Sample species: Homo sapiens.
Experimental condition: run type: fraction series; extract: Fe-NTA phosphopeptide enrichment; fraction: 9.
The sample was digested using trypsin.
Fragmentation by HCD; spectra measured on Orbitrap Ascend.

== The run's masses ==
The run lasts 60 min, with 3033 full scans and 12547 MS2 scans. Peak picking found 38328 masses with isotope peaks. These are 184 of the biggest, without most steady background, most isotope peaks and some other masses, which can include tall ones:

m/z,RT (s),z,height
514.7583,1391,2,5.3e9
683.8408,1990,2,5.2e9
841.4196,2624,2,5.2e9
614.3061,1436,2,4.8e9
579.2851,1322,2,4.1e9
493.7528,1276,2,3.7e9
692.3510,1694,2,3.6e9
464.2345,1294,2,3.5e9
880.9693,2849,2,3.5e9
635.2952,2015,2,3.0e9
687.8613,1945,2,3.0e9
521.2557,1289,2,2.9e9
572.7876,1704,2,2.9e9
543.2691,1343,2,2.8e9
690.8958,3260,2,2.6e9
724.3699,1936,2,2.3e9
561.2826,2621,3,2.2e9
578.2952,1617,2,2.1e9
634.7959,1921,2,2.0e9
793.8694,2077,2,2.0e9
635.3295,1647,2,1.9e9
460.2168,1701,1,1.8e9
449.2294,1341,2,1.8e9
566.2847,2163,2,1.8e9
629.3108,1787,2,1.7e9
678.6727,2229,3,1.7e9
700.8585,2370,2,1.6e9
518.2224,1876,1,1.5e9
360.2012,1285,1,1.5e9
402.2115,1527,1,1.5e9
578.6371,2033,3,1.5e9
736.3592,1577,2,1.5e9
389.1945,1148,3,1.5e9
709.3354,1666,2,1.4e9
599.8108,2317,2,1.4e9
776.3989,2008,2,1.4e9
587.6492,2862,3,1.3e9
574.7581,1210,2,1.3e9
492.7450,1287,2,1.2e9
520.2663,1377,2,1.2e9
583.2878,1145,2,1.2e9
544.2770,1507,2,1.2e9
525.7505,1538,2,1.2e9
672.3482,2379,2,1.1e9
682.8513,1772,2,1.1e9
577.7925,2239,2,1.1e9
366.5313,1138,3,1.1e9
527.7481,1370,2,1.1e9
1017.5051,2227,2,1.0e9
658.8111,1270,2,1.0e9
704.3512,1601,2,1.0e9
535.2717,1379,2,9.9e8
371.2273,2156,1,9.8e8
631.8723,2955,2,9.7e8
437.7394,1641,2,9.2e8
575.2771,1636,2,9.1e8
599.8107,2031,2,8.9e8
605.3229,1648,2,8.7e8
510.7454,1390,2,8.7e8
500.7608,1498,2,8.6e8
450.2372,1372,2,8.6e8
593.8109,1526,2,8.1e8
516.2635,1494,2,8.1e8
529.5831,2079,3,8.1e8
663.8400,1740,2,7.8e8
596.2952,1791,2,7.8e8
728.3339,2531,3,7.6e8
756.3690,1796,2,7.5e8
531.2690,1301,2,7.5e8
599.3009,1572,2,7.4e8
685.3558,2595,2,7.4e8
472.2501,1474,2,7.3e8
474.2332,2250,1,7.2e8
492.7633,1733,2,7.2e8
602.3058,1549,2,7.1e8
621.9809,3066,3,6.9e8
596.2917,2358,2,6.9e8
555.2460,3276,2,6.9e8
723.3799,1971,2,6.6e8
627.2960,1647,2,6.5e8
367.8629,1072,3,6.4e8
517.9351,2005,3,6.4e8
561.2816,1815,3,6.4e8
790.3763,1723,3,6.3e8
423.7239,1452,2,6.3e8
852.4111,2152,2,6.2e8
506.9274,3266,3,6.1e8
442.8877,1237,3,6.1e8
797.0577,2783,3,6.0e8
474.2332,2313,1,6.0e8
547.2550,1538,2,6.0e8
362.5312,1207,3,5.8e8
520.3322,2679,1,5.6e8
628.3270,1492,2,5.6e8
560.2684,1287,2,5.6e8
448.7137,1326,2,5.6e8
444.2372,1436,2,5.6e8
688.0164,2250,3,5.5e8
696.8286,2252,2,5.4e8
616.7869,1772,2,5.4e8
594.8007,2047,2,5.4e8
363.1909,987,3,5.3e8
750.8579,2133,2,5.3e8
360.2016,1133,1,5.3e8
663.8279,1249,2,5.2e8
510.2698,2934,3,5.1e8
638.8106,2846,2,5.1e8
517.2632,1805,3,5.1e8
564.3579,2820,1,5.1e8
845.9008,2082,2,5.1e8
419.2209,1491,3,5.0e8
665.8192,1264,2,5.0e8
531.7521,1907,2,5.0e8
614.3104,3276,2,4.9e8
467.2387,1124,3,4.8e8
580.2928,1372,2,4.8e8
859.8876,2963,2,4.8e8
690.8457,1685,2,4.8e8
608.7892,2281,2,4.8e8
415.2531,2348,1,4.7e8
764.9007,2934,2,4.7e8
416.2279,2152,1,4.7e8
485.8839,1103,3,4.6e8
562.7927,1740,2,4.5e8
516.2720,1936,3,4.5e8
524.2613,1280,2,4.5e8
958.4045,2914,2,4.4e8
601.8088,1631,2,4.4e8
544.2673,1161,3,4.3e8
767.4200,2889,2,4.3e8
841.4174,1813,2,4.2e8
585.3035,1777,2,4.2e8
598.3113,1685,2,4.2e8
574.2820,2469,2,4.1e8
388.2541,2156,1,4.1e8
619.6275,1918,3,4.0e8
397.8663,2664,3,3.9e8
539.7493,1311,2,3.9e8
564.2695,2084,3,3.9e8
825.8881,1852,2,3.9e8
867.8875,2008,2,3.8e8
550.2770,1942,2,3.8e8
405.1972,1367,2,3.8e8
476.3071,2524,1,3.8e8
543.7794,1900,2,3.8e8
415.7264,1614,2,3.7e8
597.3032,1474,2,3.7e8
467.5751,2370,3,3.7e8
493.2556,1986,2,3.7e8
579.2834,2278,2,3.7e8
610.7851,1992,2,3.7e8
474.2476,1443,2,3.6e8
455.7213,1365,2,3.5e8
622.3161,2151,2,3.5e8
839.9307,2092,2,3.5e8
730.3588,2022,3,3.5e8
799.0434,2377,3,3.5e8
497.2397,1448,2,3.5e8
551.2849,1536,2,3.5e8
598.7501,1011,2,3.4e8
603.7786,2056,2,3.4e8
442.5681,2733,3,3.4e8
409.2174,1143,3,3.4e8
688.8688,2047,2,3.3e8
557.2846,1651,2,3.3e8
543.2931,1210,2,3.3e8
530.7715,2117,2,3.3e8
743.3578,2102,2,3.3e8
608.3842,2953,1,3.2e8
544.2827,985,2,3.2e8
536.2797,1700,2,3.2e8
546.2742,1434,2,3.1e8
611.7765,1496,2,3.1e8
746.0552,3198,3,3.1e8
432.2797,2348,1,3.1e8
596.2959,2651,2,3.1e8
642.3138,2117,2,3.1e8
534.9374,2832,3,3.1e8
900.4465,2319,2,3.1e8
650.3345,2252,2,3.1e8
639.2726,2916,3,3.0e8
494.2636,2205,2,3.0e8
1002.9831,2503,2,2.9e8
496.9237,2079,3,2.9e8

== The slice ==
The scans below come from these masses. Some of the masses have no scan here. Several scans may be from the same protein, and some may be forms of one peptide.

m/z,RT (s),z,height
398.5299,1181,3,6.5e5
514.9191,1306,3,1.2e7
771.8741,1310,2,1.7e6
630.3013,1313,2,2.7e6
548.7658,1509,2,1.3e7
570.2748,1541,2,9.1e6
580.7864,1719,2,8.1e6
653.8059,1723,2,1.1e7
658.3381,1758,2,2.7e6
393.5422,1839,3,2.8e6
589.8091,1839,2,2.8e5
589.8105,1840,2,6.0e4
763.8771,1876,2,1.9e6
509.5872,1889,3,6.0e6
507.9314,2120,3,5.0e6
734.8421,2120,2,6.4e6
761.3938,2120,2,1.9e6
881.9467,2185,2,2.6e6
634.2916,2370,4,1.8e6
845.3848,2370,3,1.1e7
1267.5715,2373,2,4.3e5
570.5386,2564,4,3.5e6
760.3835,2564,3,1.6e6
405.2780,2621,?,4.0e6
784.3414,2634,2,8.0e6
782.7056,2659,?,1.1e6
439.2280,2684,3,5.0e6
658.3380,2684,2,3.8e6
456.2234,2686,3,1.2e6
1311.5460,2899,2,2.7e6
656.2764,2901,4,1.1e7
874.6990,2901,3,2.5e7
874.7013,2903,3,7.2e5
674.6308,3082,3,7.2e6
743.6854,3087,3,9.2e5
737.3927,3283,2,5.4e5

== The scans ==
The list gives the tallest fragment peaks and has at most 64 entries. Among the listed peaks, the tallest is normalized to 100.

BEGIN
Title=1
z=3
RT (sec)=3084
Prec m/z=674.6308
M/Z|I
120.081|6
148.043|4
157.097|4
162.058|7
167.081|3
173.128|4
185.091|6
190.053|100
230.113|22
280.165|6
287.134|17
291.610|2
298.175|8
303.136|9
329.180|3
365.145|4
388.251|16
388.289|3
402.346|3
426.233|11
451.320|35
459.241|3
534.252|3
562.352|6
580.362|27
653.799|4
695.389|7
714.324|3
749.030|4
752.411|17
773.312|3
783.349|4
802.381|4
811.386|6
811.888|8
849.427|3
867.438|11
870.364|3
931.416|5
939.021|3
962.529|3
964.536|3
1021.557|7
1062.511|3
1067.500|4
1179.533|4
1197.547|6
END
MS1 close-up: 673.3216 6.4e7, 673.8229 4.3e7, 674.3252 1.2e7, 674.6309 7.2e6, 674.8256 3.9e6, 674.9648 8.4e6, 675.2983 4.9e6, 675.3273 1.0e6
Best hit: [Acetyl]-M[Oxidation]LPSLQES[Phospho]MDGDEK[TMTpro] - 95%
Source protein: Protein Njmu-R1 (C17orf75, Q9HAS0)
Peak labels:
157.097 → internal-PS-CO
162.058 → a1
167.081 → internal-PS-H2O
185.091 → internal-PS
190.053 → b1
280.165 → internal-LPS-H2O
298.175 → internal-LPS
303.136 → b2
329.180 → internal-SLQ
426.233 → internal-PSLQ
451.320 → y1
534.252 → y7-H3PO4++
562.352 → y2-H2O
580.362 → y2
695.389 → y3
752.411 → y4
811.386 → y12-H3PO4++
811.888 → y12-H3PO4++ iso1
849.427 → y5-H2O
867.438 → y5
1067.500 → y7-H3PO4

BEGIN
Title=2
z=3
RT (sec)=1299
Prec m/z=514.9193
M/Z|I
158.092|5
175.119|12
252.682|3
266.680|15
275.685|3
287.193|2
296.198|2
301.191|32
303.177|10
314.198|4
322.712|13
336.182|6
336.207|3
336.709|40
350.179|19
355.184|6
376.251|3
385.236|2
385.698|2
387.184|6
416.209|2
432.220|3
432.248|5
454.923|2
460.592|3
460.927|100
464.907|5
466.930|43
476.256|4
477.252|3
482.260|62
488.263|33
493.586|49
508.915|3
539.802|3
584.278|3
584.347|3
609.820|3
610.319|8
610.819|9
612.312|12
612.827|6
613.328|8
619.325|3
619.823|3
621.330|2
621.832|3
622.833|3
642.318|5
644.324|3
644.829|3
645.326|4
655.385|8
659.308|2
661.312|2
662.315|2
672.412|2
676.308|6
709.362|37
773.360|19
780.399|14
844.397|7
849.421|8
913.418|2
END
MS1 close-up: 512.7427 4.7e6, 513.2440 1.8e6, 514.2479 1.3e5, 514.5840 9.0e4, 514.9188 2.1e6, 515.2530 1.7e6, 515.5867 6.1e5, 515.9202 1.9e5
Best hit: [TMTpro]-ARS[Phospho]APPM[Oxidation]EGAR - 99%
Source protein: Prostate tumor-overexpressed gene 1 protein (PTOV1, Q86YD1)
Peak labels:
158.092 → y1-NH3
175.119 → y1
266.680 → b2++
301.191 → b3-H3PO4++
303.177 → y3
336.709 → b4-H3PO4++
350.179 → b3++
355.184 → y7-CH4SO++
376.251 → b1
385.236 → b5-H3PO4++
385.698 → b4++
387.184 → y7++
432.220 → y4
482.260 → p-H3PO4+++
493.586 → p-CH4SO+++
508.915 → p-H2O+++
612.312 → y6-CH4SO
672.412 → b4-H3PO4
676.308 → y6
709.362 → y7-CH4SO
773.360 → y7
780.399 → y8-CH4SO
844.397 → y8
913.418 → y9-H3PO4

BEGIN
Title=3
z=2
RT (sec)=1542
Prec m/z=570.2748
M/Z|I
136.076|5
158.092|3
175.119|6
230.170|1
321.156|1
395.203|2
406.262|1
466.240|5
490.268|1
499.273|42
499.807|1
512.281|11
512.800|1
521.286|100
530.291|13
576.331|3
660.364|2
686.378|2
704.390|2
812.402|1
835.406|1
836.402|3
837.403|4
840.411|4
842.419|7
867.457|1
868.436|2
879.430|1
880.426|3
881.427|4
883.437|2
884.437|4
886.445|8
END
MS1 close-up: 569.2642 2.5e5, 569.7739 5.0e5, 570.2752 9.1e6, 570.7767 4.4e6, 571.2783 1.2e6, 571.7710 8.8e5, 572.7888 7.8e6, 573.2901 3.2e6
Best hit: [TMTpro]-TTS[Phospho]AGYR - 60%; else [TMTpro]-TT[Phospho]SAGYR - 35%
Too few site-determining ions to place the modification firmly.
Source protein: Ciliary microtubule inner protein 5 (CIMIP5, Q96LR7)
Peak labels (top candidate):
136.076 → imm(Y)
158.092 → y1-NH3
175.119 → y1
321.156 → y2-NH3
395.203 → y3
406.262 → b1
466.240 → y4
521.286 → p-H3PO4++
576.331 → b3-H3PO4
704.390 → b5-H3PO4
867.457 → b6-H3PO4

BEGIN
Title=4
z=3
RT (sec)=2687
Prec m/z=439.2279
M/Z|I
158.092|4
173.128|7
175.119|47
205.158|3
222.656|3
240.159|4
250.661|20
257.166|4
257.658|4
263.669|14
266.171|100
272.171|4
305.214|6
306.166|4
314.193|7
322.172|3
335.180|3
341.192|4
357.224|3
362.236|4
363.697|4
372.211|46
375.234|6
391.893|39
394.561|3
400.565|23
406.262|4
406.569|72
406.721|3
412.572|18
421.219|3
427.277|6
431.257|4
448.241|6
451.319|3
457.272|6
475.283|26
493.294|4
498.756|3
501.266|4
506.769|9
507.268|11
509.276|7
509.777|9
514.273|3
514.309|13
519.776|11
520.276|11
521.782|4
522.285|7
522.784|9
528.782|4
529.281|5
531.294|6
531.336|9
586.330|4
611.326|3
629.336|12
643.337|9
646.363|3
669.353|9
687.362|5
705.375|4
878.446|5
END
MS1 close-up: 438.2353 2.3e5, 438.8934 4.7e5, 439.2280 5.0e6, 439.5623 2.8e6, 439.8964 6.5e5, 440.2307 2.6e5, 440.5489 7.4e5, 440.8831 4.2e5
Best hit: [TMTpro]-TS[Phospho]PDSLRR - 99%
Source protein: Serine/arginine-rich splicing factor 8 (SRSF8, Q9BRL6)
Peak labels:
158.092 → y1-NH3
175.119 → y1
222.656 → y3++
257.166 → y4-H2O++
257.658 → y4-NH3++
266.171 → y4++
305.214 → tag ion
314.193 → y2-NH3
357.224 → internal-SLR
363.697 → y6-NH3++
372.211 → y6++
406.262 → b1
406.569 → p-H3PO4+++
406.721 → y7-H3PO4++
427.277 → y3-NH3
475.283 → b2-H3PO4
514.309 → y4-NH3
531.336 → y4
629.336 → y5-NH3
646.363 → y5
687.362 → b4-H3PO4

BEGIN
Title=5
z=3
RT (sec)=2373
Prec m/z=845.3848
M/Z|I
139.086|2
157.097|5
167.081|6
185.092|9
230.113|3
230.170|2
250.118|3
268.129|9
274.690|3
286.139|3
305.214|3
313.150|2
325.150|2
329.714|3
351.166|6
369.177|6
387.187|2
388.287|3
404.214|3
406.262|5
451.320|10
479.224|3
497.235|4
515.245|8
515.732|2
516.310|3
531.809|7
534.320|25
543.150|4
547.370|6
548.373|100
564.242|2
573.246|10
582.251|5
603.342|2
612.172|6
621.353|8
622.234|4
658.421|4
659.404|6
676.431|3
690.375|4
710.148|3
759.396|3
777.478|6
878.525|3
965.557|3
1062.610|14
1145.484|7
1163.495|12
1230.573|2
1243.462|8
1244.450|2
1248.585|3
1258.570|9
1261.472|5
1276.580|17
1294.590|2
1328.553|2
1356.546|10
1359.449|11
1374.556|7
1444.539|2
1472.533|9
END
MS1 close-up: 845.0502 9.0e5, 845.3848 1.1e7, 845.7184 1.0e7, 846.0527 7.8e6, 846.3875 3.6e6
Best hit: [TMTpro]-TQSS[Phospho]S[Phospho]C[Carbamidomethyl]EDLPSTTQPK[TMTpro] - 95%
Source protein: Isoform 3 of Peripheral plasma membrane protein CASK (CASK, O14936-3)
Peak labels:
157.097 → internal-PS-CO
167.081 → internal-PS-H2O
185.092 → internal-PS
230.113 → internal-TQ
268.129 → internal-PST-H2O
274.690 → y2++
286.139 → internal-PST
305.214 → tag ion
387.187 → internal-PSTT
406.262 → b1
451.320 → y1
515.245 → internal-PSTTQ
516.310 → b2-H2O
531.809 → y7++
534.320 → b2
548.373 → y2
603.342 → b3-H2O
621.353 → b3
658.421 → y3-H2O
659.404 → y3-NH3
676.431 → y3
690.375 → b4-H3PO4
777.478 → y4
878.525 → y5
965.557 → y6
1062.610 → y7
1261.472 → b8-H3PO4
1359.449 → b8
1374.556 → b9-H3PO4
1444.539 → a9
1472.533 → b9

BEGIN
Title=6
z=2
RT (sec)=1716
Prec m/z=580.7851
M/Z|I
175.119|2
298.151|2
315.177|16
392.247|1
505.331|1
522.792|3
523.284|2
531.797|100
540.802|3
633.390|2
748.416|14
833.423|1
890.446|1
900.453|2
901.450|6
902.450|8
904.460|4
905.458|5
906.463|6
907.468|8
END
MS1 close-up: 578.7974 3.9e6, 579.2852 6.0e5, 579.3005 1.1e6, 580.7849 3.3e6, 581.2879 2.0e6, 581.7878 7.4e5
Best hit: [TMTpro]-SLQDGT[Phospho]R - 40%; else [TMTpro]-SLQDAS[Phospho]R - 35%; else another sequence or form - 25%
More than one peptide fits the precursor and some of the fragments.
Peak labels (top candidate):
175.119 → y1
315.177 → y3-H3PO4
392.247 → b1
505.331 → b2
531.797 → p-H3PO4++
633.390 → b3
748.416 → b4

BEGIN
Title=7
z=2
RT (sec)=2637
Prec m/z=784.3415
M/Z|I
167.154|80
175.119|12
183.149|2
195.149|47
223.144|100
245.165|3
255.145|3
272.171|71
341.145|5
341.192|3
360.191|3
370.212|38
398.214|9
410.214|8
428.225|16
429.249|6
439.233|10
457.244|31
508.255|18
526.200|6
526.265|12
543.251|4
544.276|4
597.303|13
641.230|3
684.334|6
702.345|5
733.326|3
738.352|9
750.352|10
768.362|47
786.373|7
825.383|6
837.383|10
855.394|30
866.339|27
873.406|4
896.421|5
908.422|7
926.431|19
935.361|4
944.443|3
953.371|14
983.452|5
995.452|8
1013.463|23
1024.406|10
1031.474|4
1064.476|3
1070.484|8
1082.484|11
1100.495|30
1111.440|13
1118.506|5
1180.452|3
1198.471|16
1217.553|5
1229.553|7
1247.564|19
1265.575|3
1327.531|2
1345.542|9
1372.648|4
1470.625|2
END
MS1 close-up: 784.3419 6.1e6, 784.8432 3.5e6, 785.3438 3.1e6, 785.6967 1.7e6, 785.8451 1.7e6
Best hit: no peptide assigned

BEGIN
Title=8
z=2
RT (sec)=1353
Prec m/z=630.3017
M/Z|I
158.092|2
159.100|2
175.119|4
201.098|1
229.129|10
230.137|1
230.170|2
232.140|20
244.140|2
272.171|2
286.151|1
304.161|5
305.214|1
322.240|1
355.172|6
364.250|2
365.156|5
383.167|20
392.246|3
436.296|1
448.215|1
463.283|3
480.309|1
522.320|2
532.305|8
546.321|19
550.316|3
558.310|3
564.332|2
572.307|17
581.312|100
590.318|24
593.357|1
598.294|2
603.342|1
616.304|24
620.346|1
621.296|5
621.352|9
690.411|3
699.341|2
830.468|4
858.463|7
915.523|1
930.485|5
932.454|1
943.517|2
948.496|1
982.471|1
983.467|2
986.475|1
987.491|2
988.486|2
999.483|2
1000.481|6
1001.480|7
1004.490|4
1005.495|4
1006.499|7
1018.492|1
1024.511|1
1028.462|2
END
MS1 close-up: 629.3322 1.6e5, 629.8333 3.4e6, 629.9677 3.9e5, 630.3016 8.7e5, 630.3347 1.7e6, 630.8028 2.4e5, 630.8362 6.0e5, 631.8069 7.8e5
Best hit: [TMTpro]-SAT[Phospho]PATDGR - 99%
Source protein: CaM kinase-like vesicle-associated protein (CAMKV, Q8NCB2)
Peak labels:
158.092 → y1-NH3
175.119 → y1
232.140 → y2
305.214 → tag ion
364.250 → a1
392.246 → b1
448.215 → y4
463.283 → b2
546.321 → b3-H3PO4
581.312 → p-H3PO4++
598.294 → y6-H2O
616.304 → y6
621.296 → p-H2O++
699.341 → y7-H3PO4
930.485 → b7-H3PO4
1028.462 → b7

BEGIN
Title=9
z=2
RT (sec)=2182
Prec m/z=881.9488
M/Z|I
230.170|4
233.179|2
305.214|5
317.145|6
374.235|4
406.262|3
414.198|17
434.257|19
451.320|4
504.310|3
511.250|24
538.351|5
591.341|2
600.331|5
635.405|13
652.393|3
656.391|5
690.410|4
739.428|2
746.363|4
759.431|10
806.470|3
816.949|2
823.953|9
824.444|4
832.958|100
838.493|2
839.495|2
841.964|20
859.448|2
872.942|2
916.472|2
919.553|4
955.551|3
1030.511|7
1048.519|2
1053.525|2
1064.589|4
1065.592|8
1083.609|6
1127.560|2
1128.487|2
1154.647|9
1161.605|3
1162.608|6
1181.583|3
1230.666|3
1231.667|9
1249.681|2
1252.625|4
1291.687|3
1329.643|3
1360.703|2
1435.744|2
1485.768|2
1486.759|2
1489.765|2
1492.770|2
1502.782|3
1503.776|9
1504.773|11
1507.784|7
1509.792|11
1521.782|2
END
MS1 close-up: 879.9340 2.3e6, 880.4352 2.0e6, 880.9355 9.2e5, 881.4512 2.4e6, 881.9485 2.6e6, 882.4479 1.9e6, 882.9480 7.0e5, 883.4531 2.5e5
Best hit: [TMTpro]-AQSVS[Phospho]PVQAPPPGGS - 90%
Source protein: Protein capicua homolog (CIC, Q96RK0)
Peak labels:
305.214 → tag ion
317.145 → y4
414.198 → y5
504.310 → b2
511.250 → y6
591.341 → b3
690.410 → b4
759.431 → b5-H3PO4
955.551 → b7-H3PO4
1053.525 → b7
1083.609 → b8-H3PO4
1154.647 → b9-H3PO4
1181.583 → b8
1252.625 → b9

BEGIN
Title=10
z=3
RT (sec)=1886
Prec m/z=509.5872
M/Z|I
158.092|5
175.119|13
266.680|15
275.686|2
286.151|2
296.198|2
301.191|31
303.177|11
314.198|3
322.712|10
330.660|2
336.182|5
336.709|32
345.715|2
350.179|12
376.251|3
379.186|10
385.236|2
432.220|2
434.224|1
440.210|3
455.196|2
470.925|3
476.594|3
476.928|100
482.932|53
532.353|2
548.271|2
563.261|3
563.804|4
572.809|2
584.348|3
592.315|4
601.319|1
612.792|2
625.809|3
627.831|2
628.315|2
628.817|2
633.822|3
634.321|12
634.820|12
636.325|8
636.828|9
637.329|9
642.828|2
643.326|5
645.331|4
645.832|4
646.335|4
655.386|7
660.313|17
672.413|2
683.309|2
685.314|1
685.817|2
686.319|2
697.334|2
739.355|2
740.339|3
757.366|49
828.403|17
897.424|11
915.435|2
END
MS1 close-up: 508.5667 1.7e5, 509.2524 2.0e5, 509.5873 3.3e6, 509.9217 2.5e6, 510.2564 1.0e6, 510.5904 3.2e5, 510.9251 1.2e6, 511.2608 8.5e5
Relative to scan 2, this peptide measures about 16.00 Da lighter. Shared peaks include that scan's b1, b2++, b3++, y1, y3 and y4. Shifted by that mass, divided by the ion's charge: scan 2's y6 to 660.313, y7 to 757.366, y7++ to 379.186, y8 to 828.403.
Best hit: [TMTpro]-ARS[Phospho]APPMEGAR - 99%
Source protein: Prostate tumor-overexpressed gene 1 protein (PTOV1, Q86YD1)
Peak labels:
158.092 → y1-NH3
175.119 → y1
266.680 → b2++
286.151 → y3-NH3
301.191 → b3-H3PO4++
303.177 → y3
330.660 → y6++
336.709 → b4-H3PO4++
350.179 → b3++
376.251 → b1
379.186 → y7++
385.236 → b5-H3PO4++
432.220 → y4
434.224 → b5++
455.196 → internal-PPME
476.928 → p-H3PO4+++
532.353 → b2
548.271 → b7++
563.261 → y5
563.804 → b8-H3PO4++
592.315 → b9-H3PO4++
612.792 → b8++
627.831 → b10-H3PO4++
660.313 → y6
672.413 → b4-H3PO4
739.355 → y7-H2O
740.339 → y7-NH3
757.366 → y7
828.403 → y8
897.424 → y9-H3PO4

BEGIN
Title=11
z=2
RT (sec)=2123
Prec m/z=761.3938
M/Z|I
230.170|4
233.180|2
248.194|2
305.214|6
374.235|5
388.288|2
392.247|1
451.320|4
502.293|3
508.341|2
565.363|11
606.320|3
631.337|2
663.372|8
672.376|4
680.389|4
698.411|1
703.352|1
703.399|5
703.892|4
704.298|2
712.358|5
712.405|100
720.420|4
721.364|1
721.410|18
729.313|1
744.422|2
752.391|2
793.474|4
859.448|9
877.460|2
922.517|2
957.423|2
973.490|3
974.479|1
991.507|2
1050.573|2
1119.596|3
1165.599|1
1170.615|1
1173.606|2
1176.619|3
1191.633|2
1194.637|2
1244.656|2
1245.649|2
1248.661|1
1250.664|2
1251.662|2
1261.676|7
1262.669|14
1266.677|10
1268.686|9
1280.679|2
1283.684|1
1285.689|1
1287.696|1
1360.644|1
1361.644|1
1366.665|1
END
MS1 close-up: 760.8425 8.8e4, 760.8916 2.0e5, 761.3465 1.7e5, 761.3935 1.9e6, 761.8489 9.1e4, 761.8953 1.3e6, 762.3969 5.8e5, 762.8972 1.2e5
Best hit: [TMTpro]-S[Phospho]QELDNK[TMTpro] - 99%
Source protein: TRAF3-interacting protein 1 (TRAF3IP1, Q8TDR0)
Peak labels:
305.214 → tag ion
451.320 → y1
502.293 → b2-H3PO4
565.363 → y2
631.337 → b3-H3PO4
680.389 → y3
712.405 → p-H3PO4++
729.313 → b3
744.422 → b4-H3PO4
752.391 → p-H2O++
793.474 → y4
859.448 → b5-H3PO4
922.517 → y5
957.423 → b5
973.490 → b6-H3PO4
1050.573 → y6

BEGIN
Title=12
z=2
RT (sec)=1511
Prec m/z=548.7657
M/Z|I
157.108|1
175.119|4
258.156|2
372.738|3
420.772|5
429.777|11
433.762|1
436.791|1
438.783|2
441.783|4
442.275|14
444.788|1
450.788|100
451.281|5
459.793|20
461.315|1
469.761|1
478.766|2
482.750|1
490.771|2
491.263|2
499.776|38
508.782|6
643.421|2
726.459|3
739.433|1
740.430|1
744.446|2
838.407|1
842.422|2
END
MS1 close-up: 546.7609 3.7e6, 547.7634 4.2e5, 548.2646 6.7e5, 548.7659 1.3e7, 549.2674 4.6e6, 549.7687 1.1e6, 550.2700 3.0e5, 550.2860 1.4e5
Best hit: no peptide assigned

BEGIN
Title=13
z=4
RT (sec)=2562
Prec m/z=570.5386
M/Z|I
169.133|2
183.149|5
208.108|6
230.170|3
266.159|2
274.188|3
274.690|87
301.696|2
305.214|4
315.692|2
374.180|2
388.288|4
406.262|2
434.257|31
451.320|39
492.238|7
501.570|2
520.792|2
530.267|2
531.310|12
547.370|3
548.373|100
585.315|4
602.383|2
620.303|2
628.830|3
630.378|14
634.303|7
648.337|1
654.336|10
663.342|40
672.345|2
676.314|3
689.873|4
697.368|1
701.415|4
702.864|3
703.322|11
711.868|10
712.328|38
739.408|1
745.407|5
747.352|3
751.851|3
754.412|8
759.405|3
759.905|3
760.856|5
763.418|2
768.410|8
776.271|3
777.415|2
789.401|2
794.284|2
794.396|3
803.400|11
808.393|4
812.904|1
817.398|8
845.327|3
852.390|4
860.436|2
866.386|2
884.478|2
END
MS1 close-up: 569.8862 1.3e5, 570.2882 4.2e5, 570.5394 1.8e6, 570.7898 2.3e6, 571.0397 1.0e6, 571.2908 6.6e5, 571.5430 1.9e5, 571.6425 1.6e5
Best hit: [TMTpro]-EPVANS[Phospho]RESS[Phospho]PLPK[TMTpro] - 95%; else [TMTpro]-EPVANS[Phospho]RES[Phospho]SPLPK[TMTpro] - 5%
Too few site-determining ions to place the modification firmly.
Source protein: Zinc finger protein 532 (ZNF532, Q9HCE3)
Peak labels (top candidate):
274.690 → y2++
305.214 → tag ion
406.262 → a1
434.257 → b1
451.320 → y1
520.792 → b7-H3PO4++
531.310 → b2
548.373 → y2
585.315 → b8-H3PO4++
602.383 → a3
628.830 → b9-H3PO4++
630.378 → b3
634.303 → b8++
701.415 → b4
712.328 → b10-H3PO4++
760.856 → b11-H3PO4++
817.398 → b12-H3PO4++
866.386 → b12++
884.478 → b6-H3PO4

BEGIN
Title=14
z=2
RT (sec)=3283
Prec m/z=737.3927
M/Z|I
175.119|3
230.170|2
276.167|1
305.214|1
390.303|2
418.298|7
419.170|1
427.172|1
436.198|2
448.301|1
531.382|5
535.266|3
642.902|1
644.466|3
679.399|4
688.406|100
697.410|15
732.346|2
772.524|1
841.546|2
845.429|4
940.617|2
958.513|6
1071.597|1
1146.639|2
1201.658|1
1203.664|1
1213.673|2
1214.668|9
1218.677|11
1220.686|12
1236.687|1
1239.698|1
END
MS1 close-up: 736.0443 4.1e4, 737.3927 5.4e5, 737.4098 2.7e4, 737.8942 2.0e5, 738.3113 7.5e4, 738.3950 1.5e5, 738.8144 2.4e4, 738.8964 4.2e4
Best hit: [TMTpro]-LILQS[Phospho]VC[Carbamidomethyl]TR - 99%
Source protein: Integrin beta-8 (ITGB8, P26012)
Peak labels:
175.119 → y1
276.167 → y2
305.214 → tag ion
390.303 → a1
418.298 → b1
419.170 → y3-NH3
436.198 → y3
531.382 → b2
535.266 → y4
644.466 → b3
688.406 → p-H3PO4++
732.346 → y6-H3PO4
772.524 → b4
841.546 → b5-H3PO4
845.429 → y7-H3PO4
940.617 → b6-H3PO4
958.513 → y8-H3PO4

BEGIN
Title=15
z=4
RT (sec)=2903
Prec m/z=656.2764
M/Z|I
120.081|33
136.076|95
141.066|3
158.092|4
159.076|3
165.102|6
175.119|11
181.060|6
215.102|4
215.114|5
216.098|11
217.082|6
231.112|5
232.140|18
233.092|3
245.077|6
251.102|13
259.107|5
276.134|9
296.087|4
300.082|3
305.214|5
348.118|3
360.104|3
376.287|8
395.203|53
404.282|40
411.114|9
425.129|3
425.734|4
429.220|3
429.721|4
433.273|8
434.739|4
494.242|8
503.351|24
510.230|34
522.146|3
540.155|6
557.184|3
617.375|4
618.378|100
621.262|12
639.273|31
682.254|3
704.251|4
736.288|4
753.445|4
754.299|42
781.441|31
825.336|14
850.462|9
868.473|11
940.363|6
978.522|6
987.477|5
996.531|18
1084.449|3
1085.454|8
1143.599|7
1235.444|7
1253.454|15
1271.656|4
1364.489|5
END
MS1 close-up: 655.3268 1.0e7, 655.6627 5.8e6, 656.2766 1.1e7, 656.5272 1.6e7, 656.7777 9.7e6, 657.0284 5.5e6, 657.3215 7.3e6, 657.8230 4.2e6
Best hit: [TMTpro]-VVDYSQFQES[Phospho]DDADEDYGR - 99%
Source protein: Nuclear ubiquitous casein and cyclin-dependent kinase substrate 1 (NUCKS1, Q9H1E3)
Peak labels:
120.081 → imm(F)
136.076 → imm(Y)
158.092 → y1-NH3
175.119 → y1
215.102 → internal-VD
215.114 → y2-NH3
216.098 → internal-SQ
217.082 → internal-DE-CO
232.140 → y2
233.092 → internal-YS-H2O
245.077 → internal-DE
251.102 → internal-YS
276.134 → internal-QF
305.214 → tag ion
360.104 → internal-DED
376.287 → a1
395.203 → y3
404.282 → b1
503.351 → b2
510.230 → y4
618.378 → b3
621.262 → y5-H2O
639.273 → y5
736.288 → y6-H2O
753.445 → a4
754.299 → y6
781.441 → b4
825.336 → y7
850.462 → b5-H2O
868.473 → b5
940.363 → y8
978.522 → b6-H2O
996.531 → b6
1143.599 → b7
1253.454 → y11-H3PO4
1271.656 → b8

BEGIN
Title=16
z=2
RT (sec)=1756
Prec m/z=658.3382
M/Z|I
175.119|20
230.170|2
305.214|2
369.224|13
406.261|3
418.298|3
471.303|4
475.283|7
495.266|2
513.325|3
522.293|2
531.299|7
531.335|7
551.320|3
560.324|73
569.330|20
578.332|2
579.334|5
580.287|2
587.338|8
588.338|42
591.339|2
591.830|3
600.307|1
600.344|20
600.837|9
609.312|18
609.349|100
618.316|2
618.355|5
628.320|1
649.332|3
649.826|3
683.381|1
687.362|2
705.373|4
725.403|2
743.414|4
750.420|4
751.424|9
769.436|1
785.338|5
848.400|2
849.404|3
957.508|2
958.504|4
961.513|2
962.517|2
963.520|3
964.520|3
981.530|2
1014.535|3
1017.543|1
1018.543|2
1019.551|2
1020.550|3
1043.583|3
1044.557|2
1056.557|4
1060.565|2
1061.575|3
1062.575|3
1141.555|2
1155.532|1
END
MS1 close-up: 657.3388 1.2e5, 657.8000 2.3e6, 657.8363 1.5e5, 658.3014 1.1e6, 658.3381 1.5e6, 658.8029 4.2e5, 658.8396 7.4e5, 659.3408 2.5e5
The same neutral mass as scan 4, at another charge, but 16 min earlier. Recurring here: that scan's b1, y1 and y4.
Best hit: [TMTpro]-TS[Phospho]PDSLRR - 95%
Source protein: Serine/arginine-rich splicing factor 8 (SRSF8, Q9BRL6)
Peak labels:
175.119 → y1
305.214 → tag ion
406.261 → b1
475.283 → b2-H3PO4
513.325 → y4-H2O
522.293 → b7-H3PO4++
531.335 → y4
609.349 → p-H3PO4++
649.332 → p-H2O++
649.826 → p-NH3++
687.362 → b4-H3PO4
725.403 → y6-H2O
743.414 → y6
785.338 → b4
1043.583 → b7-H3PO4
1141.555 → b7

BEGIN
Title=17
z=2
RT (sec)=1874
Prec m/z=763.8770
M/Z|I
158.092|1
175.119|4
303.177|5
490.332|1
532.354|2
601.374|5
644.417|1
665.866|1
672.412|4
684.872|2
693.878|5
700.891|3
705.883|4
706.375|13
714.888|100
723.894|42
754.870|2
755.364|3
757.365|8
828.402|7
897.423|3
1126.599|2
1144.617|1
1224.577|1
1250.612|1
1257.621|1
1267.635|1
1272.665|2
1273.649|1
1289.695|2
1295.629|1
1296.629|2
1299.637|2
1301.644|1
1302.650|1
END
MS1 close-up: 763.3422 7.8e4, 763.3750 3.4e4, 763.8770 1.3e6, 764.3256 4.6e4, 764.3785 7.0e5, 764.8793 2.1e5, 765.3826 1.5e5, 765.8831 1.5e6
The same neutral mass as scan 10, in a different charge state and at about the same time. The peaks in common include scan 10's b2, y1, y3, y7 and y8.
Best hit: [TMTpro]-ARS[Phospho]APPMEGAR - 99%
Source protein: Prostate tumor-overexpressed gene 1 protein (PTOV1, Q86YD1)
Peak labels:
158.092 → y1-NH3
175.119 → y1
303.177 → y3
532.354 → b2
601.374 → b3-H3PO4
672.412 → b4-H3PO4
714.888 → p-H3PO4++
754.870 → p-H2O++
755.364 → p-NH3++
757.365 → y7
828.402 → y8
897.423 → y9-H3PO4
1126.599 → b8-H3PO4
1224.577 → b8

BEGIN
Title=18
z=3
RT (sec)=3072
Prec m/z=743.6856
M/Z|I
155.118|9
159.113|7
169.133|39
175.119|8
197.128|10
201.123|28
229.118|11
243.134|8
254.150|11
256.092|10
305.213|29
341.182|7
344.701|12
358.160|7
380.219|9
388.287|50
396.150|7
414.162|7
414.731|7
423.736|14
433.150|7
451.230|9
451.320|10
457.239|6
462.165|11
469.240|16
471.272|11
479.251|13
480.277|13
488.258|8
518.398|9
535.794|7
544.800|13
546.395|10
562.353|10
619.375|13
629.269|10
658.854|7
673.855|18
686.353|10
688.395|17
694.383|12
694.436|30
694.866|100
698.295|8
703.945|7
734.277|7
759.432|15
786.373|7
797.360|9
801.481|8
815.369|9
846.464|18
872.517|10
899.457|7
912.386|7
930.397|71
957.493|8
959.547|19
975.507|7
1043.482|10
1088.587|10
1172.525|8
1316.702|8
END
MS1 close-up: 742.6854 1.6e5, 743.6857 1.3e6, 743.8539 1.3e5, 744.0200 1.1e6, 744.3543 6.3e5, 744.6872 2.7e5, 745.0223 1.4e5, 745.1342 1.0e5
Best hit: [TMTpro]-DLEPLSDLEEGLEET[Phospho]R - 65%; else another sequence or form - 35%
Source protein: Lysine-specific demethylase 5A (KDM5A, P29375), if the peptide is right
Peak labels:
175.119 → y1
686.353 → y6-H3PO4
759.432 → b4
872.517 → b5
959.547 → b6
1316.702 → b9

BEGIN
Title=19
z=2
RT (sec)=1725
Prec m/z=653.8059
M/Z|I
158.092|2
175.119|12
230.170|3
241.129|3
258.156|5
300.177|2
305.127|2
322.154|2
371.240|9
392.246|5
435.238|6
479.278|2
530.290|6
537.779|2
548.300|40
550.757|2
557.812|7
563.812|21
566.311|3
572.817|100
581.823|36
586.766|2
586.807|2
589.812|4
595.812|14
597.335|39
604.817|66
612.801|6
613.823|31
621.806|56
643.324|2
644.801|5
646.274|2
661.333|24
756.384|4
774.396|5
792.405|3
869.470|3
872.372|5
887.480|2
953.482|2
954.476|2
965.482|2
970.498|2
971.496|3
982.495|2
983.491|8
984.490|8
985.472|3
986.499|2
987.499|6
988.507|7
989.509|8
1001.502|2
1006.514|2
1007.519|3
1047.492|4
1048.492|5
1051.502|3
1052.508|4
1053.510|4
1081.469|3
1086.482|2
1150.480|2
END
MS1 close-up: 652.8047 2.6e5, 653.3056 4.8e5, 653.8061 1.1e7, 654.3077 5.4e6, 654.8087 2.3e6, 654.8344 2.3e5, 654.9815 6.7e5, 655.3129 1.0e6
Best hit: [TMTpro]-SSS[Phospho]PELM[Oxidation]R - 99%
Source protein: Achaete-scute homolog 1 (ASCL1, P50553)
Peak labels:
158.092 → y1-NH3
175.119 → y1
258.156 → y2-CH4SO
305.127 → y2-NH3
322.154 → y2
371.240 → y3-CH4SO
392.246 → b1
435.238 → y3
479.278 → b2
548.300 → b3-H3PO4
597.335 → y5-CH4SO
604.817 → p-H3PO4++
621.806 → p-CH4SO++
643.324 → y5-H2O
644.801 → p-H2O++
646.274 → b3
661.333 → y5
774.396 → b5-H3PO4
872.372 → b5
887.480 → b6-H3PO4

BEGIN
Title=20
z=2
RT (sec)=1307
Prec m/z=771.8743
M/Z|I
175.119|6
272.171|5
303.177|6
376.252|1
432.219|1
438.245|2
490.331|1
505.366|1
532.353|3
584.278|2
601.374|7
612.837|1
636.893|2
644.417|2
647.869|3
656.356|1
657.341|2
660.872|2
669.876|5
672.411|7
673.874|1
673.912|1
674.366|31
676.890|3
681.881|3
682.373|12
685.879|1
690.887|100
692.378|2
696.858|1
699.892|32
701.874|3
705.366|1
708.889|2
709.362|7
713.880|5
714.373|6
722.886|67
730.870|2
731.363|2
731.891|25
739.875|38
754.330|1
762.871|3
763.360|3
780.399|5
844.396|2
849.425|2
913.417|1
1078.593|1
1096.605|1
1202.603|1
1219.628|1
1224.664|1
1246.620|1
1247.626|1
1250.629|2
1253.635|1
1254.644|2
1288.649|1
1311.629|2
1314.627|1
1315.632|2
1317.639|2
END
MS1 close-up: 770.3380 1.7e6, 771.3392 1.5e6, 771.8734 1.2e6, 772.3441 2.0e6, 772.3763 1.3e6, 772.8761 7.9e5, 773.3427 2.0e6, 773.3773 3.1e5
Same neutral mass as scan 2, in a different charge state and at about the same time. Shared peaks include scan 2's b1, y1, y3, y4 and y8.
Best hit: [TMTpro]-ARS[Phospho]APPM[Oxidation]EGAR - 99%
Source protein: Prostate tumor-overexpressed gene 1 protein (PTOV1, Q86YD1)
Peak labels:
175.119 → y1
303.177 → y3
376.252 → b1
432.219 → y4
532.353 → b2
601.374 → b3-H3PO4
672.411 → b4-H3PO4
709.362 → y7-CH4SO
722.886 → p-H3PO4++
739.875 → p-CH4SO++
762.871 → p-H2O++
763.360 → p-NH3++
780.399 → y8-CH4SO
844.396 → y8
849.425 → b5-H2O
913.417 → y9-H3PO4

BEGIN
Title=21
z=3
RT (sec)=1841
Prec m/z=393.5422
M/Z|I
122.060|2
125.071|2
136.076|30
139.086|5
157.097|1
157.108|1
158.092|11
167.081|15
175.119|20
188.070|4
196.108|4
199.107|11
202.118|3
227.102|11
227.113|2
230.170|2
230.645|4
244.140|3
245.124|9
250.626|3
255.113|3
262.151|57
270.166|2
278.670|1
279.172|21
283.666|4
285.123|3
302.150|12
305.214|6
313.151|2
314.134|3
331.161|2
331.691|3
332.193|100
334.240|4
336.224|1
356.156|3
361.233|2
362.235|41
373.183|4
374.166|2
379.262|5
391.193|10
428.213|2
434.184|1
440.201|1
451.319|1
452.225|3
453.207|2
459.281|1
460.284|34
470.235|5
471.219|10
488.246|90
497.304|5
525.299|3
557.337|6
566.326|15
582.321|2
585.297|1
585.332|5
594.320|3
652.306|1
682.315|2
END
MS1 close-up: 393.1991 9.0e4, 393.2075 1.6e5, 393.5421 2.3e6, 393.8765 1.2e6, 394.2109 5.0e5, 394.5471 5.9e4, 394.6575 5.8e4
Best hit: [TMTpro]-GYS[Dehydrated]PPESR - 90%
Source protein: Isoform 3 of E3 ubiquitin-protein ligase TRIP12 (TRIP12, Q14669-3)
Peak labels:
136.076 → imm(Y)
139.086 → internal-S[Dehydrated]P-CO
157.108 → y1-H2O
158.092 → y1-NH3
167.081 → internal-S[Dehydrated]P
175.119 → y1
199.107 → internal-PE-CO
227.102 → internal-PE
244.140 → y2-H2O
245.124 → y2-NH3
262.151 → y2
305.214 → tag ion
314.134 → internal-PES
334.240 → a1
362.235 → b1
373.183 → y3-H2O
374.166 → y3-NH3
391.193 → y3
470.235 → y4-H2O
471.219 → y4-NH3
488.246 → y4
497.304 → a2
525.299 → b2
566.326 → a3
585.297 → y5
594.320 → b3

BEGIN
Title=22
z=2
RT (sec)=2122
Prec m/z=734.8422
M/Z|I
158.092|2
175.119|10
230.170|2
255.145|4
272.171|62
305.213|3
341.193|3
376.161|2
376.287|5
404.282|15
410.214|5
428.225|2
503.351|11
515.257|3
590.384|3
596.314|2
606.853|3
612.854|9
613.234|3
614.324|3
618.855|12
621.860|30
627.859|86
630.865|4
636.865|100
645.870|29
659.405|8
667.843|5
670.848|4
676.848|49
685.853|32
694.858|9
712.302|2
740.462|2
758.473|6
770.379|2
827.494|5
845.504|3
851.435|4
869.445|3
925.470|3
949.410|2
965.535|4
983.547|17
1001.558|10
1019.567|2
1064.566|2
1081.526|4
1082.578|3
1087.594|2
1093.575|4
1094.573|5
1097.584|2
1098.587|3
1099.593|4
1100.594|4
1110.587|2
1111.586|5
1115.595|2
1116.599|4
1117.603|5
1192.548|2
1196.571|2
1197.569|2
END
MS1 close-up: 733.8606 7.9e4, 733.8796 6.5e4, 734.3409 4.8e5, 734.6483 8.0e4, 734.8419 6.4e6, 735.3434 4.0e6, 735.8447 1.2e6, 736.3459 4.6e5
Best hit: [TMTpro]-VVSS[Phospho]VSSS[Phospho]PR - 95%
Source protein: Lysine-specific demethylase 5A (KDM5A, P29375)
Peak labels:
158.092 → y1-NH3
175.119 → y1
255.145 → y2-NH3
272.171 → y2
305.213 → tag ion
341.193 → y3-H3PO4
376.287 → a1
404.282 → b1
428.225 → y4-H3PO4
503.351 → b2
515.257 → y5-H3PO4
590.384 → b3
613.234 → y5
614.324 → y6-H3PO4
659.405 → b4-H3PO4
685.853 → p-H3PO4++
712.302 → y6
758.473 → b5-H3PO4
845.504 → b6-H3PO4
925.470 → b6-H2O

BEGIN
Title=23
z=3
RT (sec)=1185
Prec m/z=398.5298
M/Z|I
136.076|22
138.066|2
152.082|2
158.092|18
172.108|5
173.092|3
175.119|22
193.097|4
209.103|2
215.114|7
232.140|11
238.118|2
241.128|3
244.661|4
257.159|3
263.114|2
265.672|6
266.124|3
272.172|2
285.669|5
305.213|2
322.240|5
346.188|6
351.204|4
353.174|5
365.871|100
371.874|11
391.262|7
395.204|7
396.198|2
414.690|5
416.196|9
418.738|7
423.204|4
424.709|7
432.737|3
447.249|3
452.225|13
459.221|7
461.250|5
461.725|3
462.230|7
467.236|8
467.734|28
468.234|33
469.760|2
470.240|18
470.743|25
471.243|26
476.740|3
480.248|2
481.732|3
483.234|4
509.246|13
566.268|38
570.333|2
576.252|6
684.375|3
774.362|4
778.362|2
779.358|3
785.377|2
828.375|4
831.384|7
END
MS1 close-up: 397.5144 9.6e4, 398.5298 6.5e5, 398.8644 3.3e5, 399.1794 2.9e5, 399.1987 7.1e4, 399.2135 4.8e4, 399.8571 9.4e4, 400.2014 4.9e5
Best hit: [TMTpro]-S[Phospho]RGGGYGR - 99%
Source protein: Serine/arginine-rich splicing factor 8 (SRSF8, Q9BRL6)
Peak labels:
136.076 → imm(Y)
158.092 → y1-NH3
175.119 → y1
215.114 → y2-NH3
232.140 → y2
265.672 → b2-H3PO4++
305.213 → tag ion
351.204 → b5-H3PO4++
353.174 → y7-NH3++
365.871 → p-H3PO4+++
395.204 → y3
432.737 → b6-H3PO4++
452.225 → y4
461.250 → b7-H3PO4++
509.246 → y5
566.268 → y6

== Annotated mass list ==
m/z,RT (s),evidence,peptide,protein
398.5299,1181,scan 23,[TMTpro]-S[Phospho]RGGGYGR,SRSF8
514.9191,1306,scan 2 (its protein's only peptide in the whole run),[TMTpro]-ARS[Phospho]APPM[Oxidation]EGAR,PTOV1 (rests on one peptide)
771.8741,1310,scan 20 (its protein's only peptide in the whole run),[TMTpro]-ARS[Phospho]APPM[Oxidation]EGAR,PTOV1 (rests on one peptide)
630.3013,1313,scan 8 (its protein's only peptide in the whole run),[TMTpro]-SAT[Phospho]PATDGR,CAMKV (rests on one peptide)
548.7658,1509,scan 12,unlabelled,-
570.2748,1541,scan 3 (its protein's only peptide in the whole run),[TMTpro]-TTS[Phospho]AGYR (site uncertain),CIMIP5 (rests on one peptide)
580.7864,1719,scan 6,[TMTpro]-SLQDGT[Phospho]R (only a guess),-
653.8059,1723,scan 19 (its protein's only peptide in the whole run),[TMTpro]-SSS[Phospho]PELM[Oxidation]R,ASCL1 (rests on one peptide)
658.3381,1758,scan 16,[TMTpro]-TS[Phospho]PDSLRR,SRSF8
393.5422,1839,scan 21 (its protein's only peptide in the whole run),[TMTpro]-GYS[Dehydrated]PPESR,TRIP12 (rests on one peptide)
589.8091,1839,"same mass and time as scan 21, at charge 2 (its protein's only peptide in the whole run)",[TMTpro]-GYS[Dehydrated]PPESR,TRIP12 (rests on one peptide)
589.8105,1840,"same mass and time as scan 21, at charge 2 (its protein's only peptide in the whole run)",[TMTpro]-GYS[Dehydrated]PPESR,TRIP12 (rests on one peptide)
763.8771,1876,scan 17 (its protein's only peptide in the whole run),[TMTpro]-ARS[Phospho]APPMEGAR,PTOV1 (rests on one peptide)
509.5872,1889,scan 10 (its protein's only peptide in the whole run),[TMTpro]-ARS[Phospho]APPMEGAR,PTOV1 (rests on one peptide)
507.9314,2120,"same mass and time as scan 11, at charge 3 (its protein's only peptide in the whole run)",[TMTpro]-S[Phospho]QELDNK[TMTpro],TRAF3IP1 (rests on one peptide)
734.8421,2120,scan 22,[TMTpro]-VVSS[Phospho]VSSS[Phospho]PR,KDM5A
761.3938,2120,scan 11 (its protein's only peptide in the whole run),[TMTpro]-S[Phospho]QELDNK[TMTpro],TRAF3IP1 (rests on one peptide)
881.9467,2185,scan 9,[TMTpro]-AQSVS[Phospho]PVQAPPPGGS,CIC
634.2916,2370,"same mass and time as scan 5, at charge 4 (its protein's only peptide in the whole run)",[TMTpro]-TQSS[Phospho]S[Phospho]C[Carbamidomethyl]EDLPSTTQPK[TMTpro],CASK (rests on one peptide)
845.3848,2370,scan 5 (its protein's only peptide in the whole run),[TMTpro]-TQSS[Phospho]S[Phospho]C[Carbamidomethyl]EDLPSTTQPK[TMTpro],CASK (rests on one peptide)
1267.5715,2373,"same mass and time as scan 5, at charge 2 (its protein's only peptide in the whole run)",[TMTpro]-TQSS[Phospho]S[Phospho]C[Carbamidomethyl]EDLPSTTQPK[TMTpro],CASK (rests on one peptide)
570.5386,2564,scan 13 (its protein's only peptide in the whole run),[TMTpro]-EPVANS[Phospho]RESS[Phospho]PLPK[TMTpro] (site uncertain),ZNF532 (rests on one peptide)
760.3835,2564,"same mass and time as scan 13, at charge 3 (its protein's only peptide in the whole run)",[TMTpro]-EPVANS[Phospho]RESS[Phospho]PLPK[TMTpro] (site uncertain),ZNF532 (rests on one peptide)
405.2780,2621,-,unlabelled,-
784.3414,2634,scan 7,unlabelled,-
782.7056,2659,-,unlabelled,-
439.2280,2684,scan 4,[TMTpro]-TS[Phospho]PDSLRR,SRSF8
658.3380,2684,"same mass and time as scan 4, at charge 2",[TMTpro]-TS[Phospho]PDSLRR,SRSF8
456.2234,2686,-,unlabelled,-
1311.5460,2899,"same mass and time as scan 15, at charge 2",[TMTpro]-VVDYSQFQES[Phospho]DDADEDYGR,NUCKS1
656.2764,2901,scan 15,[TMTpro]-VVDYSQFQES[Phospho]DDADEDYGR,NUCKS1
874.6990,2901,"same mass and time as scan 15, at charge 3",[TMTpro]-VVDYSQFQES[Phospho]DDADEDYGR,NUCKS1
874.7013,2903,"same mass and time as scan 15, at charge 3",[TMTpro]-VVDYSQFQES[Phospho]DDADEDYGR,NUCKS1
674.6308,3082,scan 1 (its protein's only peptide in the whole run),[Acetyl]-M[Oxidation]LPSLQES[Phospho]MDGDEK[TMTpro],C17orf75 (rests on one peptide)
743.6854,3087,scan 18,[TMTpro]-DLEPLSDLEEGLEET[Phospho]R (uncertain),"KDM5A, if the peptide is right"
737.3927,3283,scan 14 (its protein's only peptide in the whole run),[TMTpro]-LILQS[Phospho]VC[Carbamidomethyl]TR,ITGB8 (rests on one peptide)

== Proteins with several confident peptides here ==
- Scans 4, 16 and 23: 2 peptides of Serine/arginine-rich splicing factor 8 (SRSF8, Q9BRL6). These scans cover residues 25-32 and 109-116 of its 282 residues.